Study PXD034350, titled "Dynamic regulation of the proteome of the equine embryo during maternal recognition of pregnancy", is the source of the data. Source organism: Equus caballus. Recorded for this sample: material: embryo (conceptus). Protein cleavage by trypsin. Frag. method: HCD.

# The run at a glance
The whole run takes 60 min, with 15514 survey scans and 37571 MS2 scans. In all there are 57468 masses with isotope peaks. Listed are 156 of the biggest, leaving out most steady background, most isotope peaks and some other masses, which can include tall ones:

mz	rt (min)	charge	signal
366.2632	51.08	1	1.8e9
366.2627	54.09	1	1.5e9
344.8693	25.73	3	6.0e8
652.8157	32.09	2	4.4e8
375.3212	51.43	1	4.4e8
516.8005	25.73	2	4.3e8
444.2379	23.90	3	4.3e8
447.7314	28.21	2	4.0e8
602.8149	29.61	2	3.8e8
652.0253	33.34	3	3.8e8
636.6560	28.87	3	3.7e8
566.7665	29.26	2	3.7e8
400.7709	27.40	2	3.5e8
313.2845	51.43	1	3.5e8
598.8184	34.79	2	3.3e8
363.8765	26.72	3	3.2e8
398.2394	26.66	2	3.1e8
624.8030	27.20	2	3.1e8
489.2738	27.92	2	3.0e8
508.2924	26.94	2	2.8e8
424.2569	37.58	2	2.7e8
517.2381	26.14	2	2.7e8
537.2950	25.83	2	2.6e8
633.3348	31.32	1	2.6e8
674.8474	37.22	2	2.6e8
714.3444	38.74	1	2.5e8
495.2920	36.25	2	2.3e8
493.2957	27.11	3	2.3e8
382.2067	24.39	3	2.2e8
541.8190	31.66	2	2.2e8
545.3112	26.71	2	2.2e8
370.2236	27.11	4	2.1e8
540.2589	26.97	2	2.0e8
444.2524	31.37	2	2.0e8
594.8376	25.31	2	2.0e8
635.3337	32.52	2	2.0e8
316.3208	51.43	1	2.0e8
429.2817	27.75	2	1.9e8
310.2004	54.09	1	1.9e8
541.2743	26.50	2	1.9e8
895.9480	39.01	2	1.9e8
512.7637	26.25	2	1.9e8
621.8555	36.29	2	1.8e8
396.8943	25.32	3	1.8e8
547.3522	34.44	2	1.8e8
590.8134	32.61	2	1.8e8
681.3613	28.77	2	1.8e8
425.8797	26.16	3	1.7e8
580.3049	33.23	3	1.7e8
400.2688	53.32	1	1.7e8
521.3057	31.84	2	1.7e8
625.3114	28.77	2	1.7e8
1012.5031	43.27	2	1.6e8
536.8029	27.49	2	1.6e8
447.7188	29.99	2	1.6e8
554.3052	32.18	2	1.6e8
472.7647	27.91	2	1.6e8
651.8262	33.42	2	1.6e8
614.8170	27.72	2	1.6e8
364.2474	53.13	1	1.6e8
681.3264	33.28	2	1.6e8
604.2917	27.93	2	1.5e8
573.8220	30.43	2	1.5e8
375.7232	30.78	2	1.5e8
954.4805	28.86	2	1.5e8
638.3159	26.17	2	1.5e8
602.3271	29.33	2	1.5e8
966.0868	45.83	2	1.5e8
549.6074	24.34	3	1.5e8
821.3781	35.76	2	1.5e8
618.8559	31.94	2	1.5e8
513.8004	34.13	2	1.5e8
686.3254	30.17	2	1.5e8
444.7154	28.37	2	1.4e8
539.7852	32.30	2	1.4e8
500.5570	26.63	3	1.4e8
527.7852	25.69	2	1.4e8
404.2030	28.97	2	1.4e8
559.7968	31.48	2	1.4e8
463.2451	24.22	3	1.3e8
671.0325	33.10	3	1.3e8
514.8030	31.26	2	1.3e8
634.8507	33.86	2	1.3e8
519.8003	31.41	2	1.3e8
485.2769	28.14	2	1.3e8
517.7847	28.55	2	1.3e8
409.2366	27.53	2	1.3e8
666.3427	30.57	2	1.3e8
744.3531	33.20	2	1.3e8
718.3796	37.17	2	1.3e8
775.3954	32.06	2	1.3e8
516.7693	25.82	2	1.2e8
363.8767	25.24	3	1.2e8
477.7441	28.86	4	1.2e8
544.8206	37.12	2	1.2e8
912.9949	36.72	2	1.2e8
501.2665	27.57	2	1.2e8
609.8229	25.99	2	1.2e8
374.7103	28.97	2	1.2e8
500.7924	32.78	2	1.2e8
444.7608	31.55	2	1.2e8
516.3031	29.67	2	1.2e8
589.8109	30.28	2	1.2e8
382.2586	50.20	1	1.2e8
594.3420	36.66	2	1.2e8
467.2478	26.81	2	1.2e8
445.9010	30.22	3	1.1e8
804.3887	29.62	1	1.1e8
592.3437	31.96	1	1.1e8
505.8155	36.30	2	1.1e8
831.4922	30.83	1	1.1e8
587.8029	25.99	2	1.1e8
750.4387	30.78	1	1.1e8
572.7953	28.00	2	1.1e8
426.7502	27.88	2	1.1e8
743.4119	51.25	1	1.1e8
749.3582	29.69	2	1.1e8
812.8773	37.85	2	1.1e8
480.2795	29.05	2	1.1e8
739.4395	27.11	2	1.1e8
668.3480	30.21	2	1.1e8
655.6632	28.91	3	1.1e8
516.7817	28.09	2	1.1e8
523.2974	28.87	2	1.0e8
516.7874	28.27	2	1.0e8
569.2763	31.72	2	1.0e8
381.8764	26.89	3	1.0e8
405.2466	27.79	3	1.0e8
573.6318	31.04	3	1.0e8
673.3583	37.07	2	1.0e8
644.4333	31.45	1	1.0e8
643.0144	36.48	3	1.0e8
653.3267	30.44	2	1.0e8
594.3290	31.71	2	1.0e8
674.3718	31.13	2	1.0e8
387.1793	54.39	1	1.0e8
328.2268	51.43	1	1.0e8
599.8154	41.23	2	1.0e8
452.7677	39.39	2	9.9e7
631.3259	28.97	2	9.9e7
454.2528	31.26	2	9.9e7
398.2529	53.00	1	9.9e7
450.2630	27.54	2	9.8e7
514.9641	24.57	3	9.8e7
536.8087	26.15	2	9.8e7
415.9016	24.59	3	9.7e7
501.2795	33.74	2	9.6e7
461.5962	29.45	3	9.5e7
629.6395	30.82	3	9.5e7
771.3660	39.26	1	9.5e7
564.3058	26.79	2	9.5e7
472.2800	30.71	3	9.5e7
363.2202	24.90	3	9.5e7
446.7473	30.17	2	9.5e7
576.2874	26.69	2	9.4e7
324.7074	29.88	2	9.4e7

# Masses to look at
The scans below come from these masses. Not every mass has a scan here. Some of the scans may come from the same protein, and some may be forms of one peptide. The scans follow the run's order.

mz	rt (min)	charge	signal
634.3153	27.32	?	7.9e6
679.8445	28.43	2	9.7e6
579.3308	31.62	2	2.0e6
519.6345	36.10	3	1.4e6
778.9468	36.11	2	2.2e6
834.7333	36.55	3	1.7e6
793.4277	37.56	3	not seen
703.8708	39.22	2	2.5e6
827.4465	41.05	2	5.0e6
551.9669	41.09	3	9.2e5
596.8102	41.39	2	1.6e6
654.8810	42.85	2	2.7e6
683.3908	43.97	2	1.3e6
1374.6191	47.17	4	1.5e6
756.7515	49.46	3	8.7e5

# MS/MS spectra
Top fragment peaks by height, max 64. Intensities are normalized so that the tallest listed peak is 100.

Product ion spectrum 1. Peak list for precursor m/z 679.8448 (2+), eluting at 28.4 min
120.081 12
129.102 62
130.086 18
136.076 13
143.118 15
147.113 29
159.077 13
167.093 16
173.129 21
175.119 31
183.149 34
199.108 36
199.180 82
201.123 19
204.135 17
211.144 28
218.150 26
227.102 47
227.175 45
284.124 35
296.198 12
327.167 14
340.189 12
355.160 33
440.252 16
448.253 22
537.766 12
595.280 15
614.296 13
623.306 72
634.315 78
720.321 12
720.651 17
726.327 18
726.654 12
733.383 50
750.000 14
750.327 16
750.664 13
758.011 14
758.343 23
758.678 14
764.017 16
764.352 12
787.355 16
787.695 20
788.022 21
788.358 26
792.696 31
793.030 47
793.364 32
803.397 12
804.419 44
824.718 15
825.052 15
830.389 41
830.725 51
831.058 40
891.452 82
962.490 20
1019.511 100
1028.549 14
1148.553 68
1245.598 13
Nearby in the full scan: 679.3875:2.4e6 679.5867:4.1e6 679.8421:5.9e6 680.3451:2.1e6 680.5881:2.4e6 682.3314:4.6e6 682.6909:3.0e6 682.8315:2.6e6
Hits:
#1 LPEGASAVGESSVR - probable, 90%
Source protein: Charged multivesicular body protein 1A (CHMP1A, A0A9L0TP85)
Ions assigned: y1 = 175.119 | a2 = 183.149 | b2 = 211.144 | int(PEG) = 284.124 | b3 = 340.189 | int(PEGA) = 355.160 | y4 = 448.253 | y13-H2O 2+ = 614.296 | y13 2+ = 623.306 | y6 = 634.315 | y7 = 733.383 | y8 = 804.419 | y9 = 891.452 | y10 = 962.490 | y11 = 1019.511 | y12 = 1148.553 | y13 = 1245.598

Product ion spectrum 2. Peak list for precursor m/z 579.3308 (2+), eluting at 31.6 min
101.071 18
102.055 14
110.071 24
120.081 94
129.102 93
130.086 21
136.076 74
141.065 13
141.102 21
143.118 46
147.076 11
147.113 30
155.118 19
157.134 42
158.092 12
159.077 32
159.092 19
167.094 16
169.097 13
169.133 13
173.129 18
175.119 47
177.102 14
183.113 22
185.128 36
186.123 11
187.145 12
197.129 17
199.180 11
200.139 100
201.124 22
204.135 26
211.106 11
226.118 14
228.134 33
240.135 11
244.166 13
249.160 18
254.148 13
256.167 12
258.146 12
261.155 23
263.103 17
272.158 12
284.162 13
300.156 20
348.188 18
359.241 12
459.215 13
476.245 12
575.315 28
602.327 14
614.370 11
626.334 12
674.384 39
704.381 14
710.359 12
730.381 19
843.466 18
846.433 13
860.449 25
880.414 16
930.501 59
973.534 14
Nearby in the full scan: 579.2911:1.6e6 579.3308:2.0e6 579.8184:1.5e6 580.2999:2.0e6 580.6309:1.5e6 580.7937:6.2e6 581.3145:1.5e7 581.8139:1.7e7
Hits: no reliable match

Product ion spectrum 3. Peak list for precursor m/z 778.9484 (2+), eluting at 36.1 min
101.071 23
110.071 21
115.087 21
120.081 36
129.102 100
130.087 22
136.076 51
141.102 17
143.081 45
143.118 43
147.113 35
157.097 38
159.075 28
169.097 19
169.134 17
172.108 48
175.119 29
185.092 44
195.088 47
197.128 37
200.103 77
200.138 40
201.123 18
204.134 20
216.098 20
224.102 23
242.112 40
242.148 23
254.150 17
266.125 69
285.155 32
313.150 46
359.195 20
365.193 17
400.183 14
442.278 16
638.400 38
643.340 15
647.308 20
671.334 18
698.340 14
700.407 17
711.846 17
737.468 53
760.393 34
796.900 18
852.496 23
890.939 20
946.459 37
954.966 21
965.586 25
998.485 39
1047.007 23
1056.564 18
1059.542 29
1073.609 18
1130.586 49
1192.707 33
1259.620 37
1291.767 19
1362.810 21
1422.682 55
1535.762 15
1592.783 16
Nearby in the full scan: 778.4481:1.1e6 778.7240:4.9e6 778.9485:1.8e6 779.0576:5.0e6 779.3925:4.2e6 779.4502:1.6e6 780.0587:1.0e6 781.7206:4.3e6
Hits:
#1 GHAVNLLDVPVPVAR - confident, 99%
Source protein: Dynamin-1-like protein (DNM1L, A0A5F5PND8)
Ions assigned: immonium H = 110.071 | y1 = 175.119 | b2 = 195.088 | b3 = 266.125 | int(AVN) = 285.155 | b4 = 365.193 | y4 = 442.278 | y6 = 638.400 | y7 = 737.468 | y8 = 852.496 | y9 = 965.586 | y11 = 1192.707 | y12 = 1291.767 | y13 = 1362.810

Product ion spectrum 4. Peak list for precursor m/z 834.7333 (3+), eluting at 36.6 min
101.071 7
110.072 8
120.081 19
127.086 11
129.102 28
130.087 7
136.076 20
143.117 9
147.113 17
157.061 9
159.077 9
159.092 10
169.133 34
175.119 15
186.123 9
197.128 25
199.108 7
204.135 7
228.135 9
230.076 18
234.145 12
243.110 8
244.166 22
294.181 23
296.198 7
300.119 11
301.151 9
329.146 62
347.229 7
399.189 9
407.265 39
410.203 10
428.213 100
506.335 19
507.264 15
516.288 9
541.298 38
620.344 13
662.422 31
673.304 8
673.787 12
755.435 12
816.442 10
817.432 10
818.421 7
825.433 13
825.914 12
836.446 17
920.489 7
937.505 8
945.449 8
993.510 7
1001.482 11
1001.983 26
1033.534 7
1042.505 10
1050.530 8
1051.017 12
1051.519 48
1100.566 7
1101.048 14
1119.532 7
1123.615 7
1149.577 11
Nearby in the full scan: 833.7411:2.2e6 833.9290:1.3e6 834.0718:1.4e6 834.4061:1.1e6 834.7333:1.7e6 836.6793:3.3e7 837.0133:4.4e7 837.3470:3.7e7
Hits: no confident match
A peptide near this m/z would explain some peaks: SDPVVSYRETVSEESNVLC[+57.0215]LSK, charge 3, m/z 833.40; its peaks: y1 = 147.113 | y2 = 234.145 | b3 = 300.119 | y3 = 347.229 | b4 = 399.189 | y5 = 620.344 | y8 = 920.489

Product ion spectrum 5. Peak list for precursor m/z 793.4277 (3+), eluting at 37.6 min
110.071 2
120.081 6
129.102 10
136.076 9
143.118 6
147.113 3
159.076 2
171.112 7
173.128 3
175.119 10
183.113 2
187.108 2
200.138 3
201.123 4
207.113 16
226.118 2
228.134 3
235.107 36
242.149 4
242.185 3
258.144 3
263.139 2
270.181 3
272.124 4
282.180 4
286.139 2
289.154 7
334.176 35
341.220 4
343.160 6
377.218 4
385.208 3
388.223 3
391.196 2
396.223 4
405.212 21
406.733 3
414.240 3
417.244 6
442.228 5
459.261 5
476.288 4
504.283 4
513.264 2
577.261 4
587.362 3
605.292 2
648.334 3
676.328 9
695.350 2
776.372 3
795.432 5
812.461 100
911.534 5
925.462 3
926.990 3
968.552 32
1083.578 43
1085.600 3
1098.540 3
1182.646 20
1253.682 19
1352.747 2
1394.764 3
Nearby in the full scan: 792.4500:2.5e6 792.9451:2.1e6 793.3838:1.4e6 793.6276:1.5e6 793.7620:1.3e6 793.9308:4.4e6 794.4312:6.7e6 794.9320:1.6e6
Hits:
#1 LNGVHDRAYVAVDGVPQGILER - confident, 99%
Source protein: Beta-galactosidase (GLB1, A0A3Q2ID54)
Ions assigned: immonium H = 110.071 | immonium Y = 136.076 | int(VA-CO) = 143.118 | int(VA) = 171.112 | y1 = 175.119 | a2 = 200.138 | int(AY-CO) = 207.113 | int(PQ) = 226.118 | b2 = 228.134 | int(AY) = 235.107 | int(YV) = 263.139 | int(VAV) = 270.181 | int(VDG) = 272.124 | int(AVD) = 286.139 | int(AYV) = 334.176 | int(AVDG) = 343.160 | int(VAVD) = 385.208 | int(PQGI) = 396.223 | int(AYVA) = 405.212 | y7 2+ = 406.733 | y3 = 417.244 | y7-NH3 = 795.432 | y7 = 812.461 | y8 = 911.534 | y9 = 968.552 | y10 = 1083.578 | y11 = 1182.646 | y12 = 1253.682 | y13 = 1352.747

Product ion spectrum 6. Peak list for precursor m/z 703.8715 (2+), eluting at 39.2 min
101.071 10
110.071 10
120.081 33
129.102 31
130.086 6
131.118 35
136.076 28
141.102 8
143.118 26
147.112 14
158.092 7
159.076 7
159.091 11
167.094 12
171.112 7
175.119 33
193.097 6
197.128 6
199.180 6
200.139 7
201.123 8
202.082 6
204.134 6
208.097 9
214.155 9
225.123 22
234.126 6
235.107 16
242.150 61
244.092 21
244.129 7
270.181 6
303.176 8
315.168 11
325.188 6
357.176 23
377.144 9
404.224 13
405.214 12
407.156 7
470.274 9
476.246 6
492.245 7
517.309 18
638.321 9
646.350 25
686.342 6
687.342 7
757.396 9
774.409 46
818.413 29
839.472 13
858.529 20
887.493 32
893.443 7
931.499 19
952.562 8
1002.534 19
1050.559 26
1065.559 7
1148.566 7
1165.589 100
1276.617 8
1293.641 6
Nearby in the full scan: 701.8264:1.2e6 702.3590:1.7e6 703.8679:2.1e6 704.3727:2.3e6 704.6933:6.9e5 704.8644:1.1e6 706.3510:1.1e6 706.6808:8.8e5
Hits:
#1 IQDYLQELTGAR - probable, 90%
Source protein: Glutaredoxin-1 (GLRX, A0A5F5PPQ9)
Ions assigned: immonium Q = 101.071 | immonium Y = 136.076 | y1-NH3 = 158.092 | int(TG) = 159.076 | y1 = 175.119 | a2 = 214.155 | b2-NH3 = 225.123 | b2 = 242.150 | int(QD) = 244.092 | y3 = 303.176 | y6-NH3 2+ = 315.168 | b3 = 357.176 | y4 = 404.224 | int(YLQ) = 405.214 | int(QDY) = 407.156 | y5 = 517.309 | y11-H2O 2+ = 638.321 | y6 = 646.350 | y7 = 774.409 | y8 = 887.493 | y9 = 1050.559 | y10-NH3 = 1148.566 | y10 = 1165.589 | y11-NH3 = 1276.617 | y11 = 1293.641

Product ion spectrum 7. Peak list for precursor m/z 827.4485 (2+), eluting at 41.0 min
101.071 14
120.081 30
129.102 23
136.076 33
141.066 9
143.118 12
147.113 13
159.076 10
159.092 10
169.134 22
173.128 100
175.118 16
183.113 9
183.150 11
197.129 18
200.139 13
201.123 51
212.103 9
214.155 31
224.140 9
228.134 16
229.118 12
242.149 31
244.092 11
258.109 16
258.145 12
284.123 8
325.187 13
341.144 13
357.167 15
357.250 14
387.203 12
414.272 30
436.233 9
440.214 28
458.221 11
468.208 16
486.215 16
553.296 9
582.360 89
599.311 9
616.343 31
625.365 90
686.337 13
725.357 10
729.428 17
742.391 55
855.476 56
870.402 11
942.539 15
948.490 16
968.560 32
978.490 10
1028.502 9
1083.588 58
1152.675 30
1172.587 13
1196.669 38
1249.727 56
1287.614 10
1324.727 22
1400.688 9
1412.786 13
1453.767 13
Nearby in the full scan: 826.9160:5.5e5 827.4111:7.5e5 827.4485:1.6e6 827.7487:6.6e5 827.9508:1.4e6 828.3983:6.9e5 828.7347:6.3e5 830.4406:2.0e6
Hits:
#1 TVEGALDILC[+57.0215]PAGPIK - confident, 99%
Source protein: Beta-galactosidase (GLB1, A0A3Q2ID54)
Ions assigned: y1-H2O = 129.102 | y1 = 147.113 | a2 = 173.128 | b2-H2O = 183.113 | b2 = 201.123 | int(VE) = 229.118 | int(GAL) = 242.149 | int(EGA) = 258.109 | y3 = 357.250 | int(ILC[+57.0215]) = 387.203 | y4 = 414.272 | b5-H2O = 440.214 | b5 = 458.221 | b6-H2O = 553.296 | y6 = 582.360 | b7 = 686.337 | y7 = 742.391 | y8 = 855.476 | y9 = 968.560 | y10 = 1083.588 | y11 = 1196.669 | y13 = 1324.727 | y14 = 1453.767

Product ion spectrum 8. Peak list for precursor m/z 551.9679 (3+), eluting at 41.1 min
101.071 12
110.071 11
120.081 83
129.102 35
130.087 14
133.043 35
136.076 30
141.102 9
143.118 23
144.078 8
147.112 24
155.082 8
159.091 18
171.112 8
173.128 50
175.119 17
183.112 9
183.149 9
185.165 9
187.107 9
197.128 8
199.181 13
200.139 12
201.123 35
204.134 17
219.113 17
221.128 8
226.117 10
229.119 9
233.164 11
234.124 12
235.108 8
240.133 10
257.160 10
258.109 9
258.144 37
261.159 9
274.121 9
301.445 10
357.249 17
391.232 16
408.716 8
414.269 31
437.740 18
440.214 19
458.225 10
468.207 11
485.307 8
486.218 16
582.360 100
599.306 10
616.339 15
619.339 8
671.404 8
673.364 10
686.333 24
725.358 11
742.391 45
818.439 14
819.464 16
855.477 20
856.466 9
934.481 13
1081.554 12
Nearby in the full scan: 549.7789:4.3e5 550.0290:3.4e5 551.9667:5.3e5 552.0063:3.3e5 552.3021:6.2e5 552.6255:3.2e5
The same neutral mass as scan 7, in a different charge state and at about the same time. Shared peaks include scan 7's b5, b7, y1, y3, y4, y6, y7 and y8.
Hits:
#1 TVEGALDILC[+57.0215]PAGPIK - confident, 99%
Source protein: Beta-galactosidase (GLB1, A0A3Q2ID54)
Ions assigned: y1-H2O = 129.102 | y1-NH3 = 130.087 | immonium C(cam) = 133.043 | y1 = 147.112 | a2 = 173.128 | b2-H2O = 183.112 | b2 = 201.123 | int(PAG) = 226.117 | int(EGA) = 258.109 | y3 = 357.249 | y4 = 414.269 | b5-H2O = 440.214 | b5 = 458.225 | y5 = 485.307 | y6 = 582.360 | b7 = 686.333 | y7-NH3 = 725.358 | y7 = 742.391 | y8 = 855.477

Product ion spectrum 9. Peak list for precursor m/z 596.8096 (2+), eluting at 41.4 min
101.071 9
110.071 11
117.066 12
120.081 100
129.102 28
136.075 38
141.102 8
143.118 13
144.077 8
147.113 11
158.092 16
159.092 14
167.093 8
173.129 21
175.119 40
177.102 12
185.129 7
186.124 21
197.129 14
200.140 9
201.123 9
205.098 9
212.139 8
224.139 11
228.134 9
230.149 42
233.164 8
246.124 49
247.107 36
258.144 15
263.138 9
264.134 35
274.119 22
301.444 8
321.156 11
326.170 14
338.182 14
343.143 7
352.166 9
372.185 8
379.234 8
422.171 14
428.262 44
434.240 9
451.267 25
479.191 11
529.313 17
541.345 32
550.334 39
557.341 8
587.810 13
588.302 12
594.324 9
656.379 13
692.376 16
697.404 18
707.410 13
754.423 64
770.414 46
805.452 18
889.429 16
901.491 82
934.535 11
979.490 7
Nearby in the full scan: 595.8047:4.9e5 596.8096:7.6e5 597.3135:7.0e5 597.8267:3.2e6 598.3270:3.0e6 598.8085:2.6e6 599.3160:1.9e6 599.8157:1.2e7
Hits:
#1 QYFGFVLYR - confident, 99%
Source protein: Beta-galactosidase (GLB1, A0A3Q2ID54)
Ions assigned: a1 = 101.071 | immonium F = 120.081 | immonium Y = 136.075 | y1-NH3 = 158.092 | y1 = 175.119 | int(FG-CO) = 177.102 | int(FG) = 205.098 | a2 = 264.134 | b2-H2O = 274.119 | y2-NH3 = 321.156 | y2 = 338.182 | int(FGF) = 352.166 | b3-NH3 = 422.171 | y3-NH3 = 434.240 | y3 = 451.267 | b4-NH3 = 479.191 | y4 = 550.334 | precursor-H2O 2+ = 587.810 | precursor-NH3 2+ = 588.302 | y5 = 697.404 | y6 = 754.423 | y7 = 901.491

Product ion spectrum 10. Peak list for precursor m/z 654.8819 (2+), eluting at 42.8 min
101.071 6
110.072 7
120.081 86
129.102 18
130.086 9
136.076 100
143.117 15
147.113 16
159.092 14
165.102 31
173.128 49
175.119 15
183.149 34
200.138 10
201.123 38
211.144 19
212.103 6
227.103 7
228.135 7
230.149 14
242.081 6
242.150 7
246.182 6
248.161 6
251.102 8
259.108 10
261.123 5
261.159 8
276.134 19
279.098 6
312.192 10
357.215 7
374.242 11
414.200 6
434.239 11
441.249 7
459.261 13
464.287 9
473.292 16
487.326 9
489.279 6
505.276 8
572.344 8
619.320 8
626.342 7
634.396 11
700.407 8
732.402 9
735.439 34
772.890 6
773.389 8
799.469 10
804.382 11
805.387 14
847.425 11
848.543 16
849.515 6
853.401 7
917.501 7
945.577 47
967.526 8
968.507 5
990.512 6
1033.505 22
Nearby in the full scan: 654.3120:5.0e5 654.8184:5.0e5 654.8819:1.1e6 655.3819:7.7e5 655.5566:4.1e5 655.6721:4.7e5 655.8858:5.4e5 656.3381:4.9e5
Hits:
#1 SLYPLTFIQVK - confident, 99%
Source protein: Beta-galactosidase (GLB1, A0A3Q2ID54)
Ions assigned: immonium Q = 101.071 | immonium F = 120.081 | y1-H2O = 129.102 | y1-NH3 = 130.086 | immonium Y = 136.076 | y1 = 147.113 | a2 = 173.128 | int(PL-CO) = 183.149 | int(QV-CO) = 200.138 | b2 = 201.123 | int(PL) = 211.144 | int(QV) = 228.135 | int(IQ) = 242.150 | y2 = 246.182 | int(YP) = 261.123 | int(FI) = 261.159 | int(PLT) = 312.192 | y3-NH3 = 357.215 | y3 = 374.242 | int(PLTF) = 459.261 | y8-H2O 2+ = 464.287 | y8 2+ = 473.292 | y4 = 487.326 | int(PLTFI) = 572.344 | y5 = 634.396 | int(PLTFIQ) = 700.407 | y6 = 735.439 | b8-H2O = 917.501 | y8 = 945.577
Apparently also in the isolation window: FQWDLNAWTK, charge 2, m/z 654.82; its peaks: y2 = 248.161 | b2 = 276.134 | y3 = 434.239 | y4 = 505.276 | y5 = 619.320 | y6 = 732.402 | y8 = 1033.505

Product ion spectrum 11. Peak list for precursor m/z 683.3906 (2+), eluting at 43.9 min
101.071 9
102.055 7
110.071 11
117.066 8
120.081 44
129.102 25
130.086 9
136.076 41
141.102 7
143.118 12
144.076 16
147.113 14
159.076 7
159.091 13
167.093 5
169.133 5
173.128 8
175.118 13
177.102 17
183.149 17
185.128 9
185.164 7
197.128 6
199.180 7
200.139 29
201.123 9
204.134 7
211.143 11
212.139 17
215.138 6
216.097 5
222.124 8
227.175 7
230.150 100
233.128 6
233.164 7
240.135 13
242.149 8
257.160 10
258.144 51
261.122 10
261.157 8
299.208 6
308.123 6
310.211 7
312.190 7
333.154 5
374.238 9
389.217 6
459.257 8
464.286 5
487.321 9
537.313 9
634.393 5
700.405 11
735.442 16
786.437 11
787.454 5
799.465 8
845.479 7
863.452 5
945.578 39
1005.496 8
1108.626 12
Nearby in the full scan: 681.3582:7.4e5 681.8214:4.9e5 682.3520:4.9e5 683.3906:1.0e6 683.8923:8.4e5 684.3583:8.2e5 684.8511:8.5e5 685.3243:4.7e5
Compared with scan 10, this peptide measures about 57.02 Da heavier. The peaks in common include that scan's y1, y3, y4, y5, y6 and y8. Moved by the same mass: scan 10's b2 to 258.144.
Hits:
#1 [+57.0215]-SLYPLTFIQVK - likely, 65%
Source protein: Beta-galactosidase (GLB1, A0A3Q2ID54), if the peptide is right
Ions assigned: immonium Q = 101.071 | a1 = 117.066 | immonium F = 120.081 | y1-H2O = 129.102 | y1-NH3 = 130.086 | immonium Y = 136.076 | y1 = 147.113 | int(PL-CO) = 183.149 | int(LT-H2O) = 197.128 | int(PL) = 211.143 | int(LT) = 215.138 | a2 = 230.150 | int(YP-CO) = 233.128 | b2-H2O = 240.135 | int(IQ) = 242.149 | b2 = 258.144 | int(YP) = 261.122 | int(PLT) = 312.190 | y3 = 374.238 | int(FIQ) = 389.217 | int(PLTF) = 459.257 | y8-H2O 2+ = 464.286 | y4 = 487.321 | y5 = 634.393 | int(PLTFIQ) = 700.405 | y6 = 735.442 | y8 = 945.578 | y9 = 1108.626

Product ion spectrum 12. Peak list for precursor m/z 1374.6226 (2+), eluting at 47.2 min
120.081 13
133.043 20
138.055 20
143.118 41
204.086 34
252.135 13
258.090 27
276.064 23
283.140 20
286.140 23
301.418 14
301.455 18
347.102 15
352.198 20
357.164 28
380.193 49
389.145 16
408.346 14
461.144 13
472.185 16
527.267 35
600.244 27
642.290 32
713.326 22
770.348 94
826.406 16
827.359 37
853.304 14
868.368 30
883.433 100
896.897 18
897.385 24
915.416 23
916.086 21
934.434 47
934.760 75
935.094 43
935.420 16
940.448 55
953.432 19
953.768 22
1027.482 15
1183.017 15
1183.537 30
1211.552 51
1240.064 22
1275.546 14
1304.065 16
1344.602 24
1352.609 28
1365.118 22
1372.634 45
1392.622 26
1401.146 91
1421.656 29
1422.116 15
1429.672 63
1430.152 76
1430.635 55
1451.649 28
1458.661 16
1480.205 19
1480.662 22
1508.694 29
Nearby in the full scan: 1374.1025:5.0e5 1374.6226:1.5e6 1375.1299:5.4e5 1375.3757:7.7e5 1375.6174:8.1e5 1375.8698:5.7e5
Hits: no confident match

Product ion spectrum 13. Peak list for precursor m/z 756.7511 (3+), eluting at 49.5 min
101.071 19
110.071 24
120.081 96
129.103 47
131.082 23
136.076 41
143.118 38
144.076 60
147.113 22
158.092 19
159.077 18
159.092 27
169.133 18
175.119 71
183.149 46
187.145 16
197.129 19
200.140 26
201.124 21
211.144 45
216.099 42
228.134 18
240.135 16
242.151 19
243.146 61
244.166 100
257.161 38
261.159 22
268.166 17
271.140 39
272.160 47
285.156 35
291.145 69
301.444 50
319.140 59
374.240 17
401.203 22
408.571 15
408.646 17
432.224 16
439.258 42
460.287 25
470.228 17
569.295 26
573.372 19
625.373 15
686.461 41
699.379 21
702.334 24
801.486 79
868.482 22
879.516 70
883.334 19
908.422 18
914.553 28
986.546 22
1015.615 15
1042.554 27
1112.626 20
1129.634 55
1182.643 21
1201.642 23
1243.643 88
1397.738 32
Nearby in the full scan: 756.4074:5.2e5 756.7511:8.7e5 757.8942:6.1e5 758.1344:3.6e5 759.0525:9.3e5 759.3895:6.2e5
Hits:
#1 [+57.0215]-TLESVDPLGGLNTIDILTAIR - probable, 85%
Source protein: Dynamin-1-like protein (DNM1L, A0A5F5PND8)
Ions assigned: a1 = 131.082 | y1-NH3 = 158.092 | b1 = 159.077 | y1 = 175.119 | int(LGG) = 228.134 | a2 = 244.166 | int(PLG) = 268.166 | b2 = 272.160 | int(GLN) = 285.156 | b3 = 401.203 | y4 = 460.287 | b4-H2O = 470.228 | b5-H2O = 569.295 | y5 = 573.372 | y6 = 686.461 | b6 = 702.334 | y7 = 801.486 | y9 = 1015.615 | y10-NH3 = 1112.626

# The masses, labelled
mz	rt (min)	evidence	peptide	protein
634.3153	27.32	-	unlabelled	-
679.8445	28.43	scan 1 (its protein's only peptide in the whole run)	LPEGASAVGESSVR	CHMP1A (rests on one peptide)
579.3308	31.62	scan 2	unlabelled	-
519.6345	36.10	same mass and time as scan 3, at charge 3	GHAVNLLDVPVPVAR	DNM1L
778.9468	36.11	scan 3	GHAVNLLDVPVPVAR	DNM1L
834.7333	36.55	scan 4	unlabelled	-
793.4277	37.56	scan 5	LNGVHDRAYVAVDGVPQGILER	GLB1
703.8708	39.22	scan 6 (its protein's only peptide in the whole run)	IQDYLQELTGAR	GLRX (rests on one peptide)
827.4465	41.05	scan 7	TVEGALDILC[+57.0215]PAGPIK	GLB1
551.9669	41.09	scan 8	TVEGALDILC[+57.0215]PAGPIK	GLB1
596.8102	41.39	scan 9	QYFGFVLYR	GLB1
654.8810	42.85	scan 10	SLYPLTFIQVK	GLB1
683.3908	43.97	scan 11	[+57.0215]-SLYPLTFIQVK (uncertain)	GLB1, if the peptide is right
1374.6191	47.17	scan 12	unlabelled	-
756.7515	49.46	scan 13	[+57.0215]-TLESVDPLGGLNTIDILTAIR	DNM1L

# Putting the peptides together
- Scans 3 and 13: 2 peptides of Dynamin-1-like protein (DNM1L, A0A5F5PND8). These scans cover residues 390-410 and 633-647 of its 749 residues.
- Scans 5, 7, 8, 9 and 10: 4 peptides of Beta-galactosidase (GLB1, A0A3Q2ID54). These scans cover residues 396-431 and 448-469 of its 674 residues. Scan 11 may belong here too.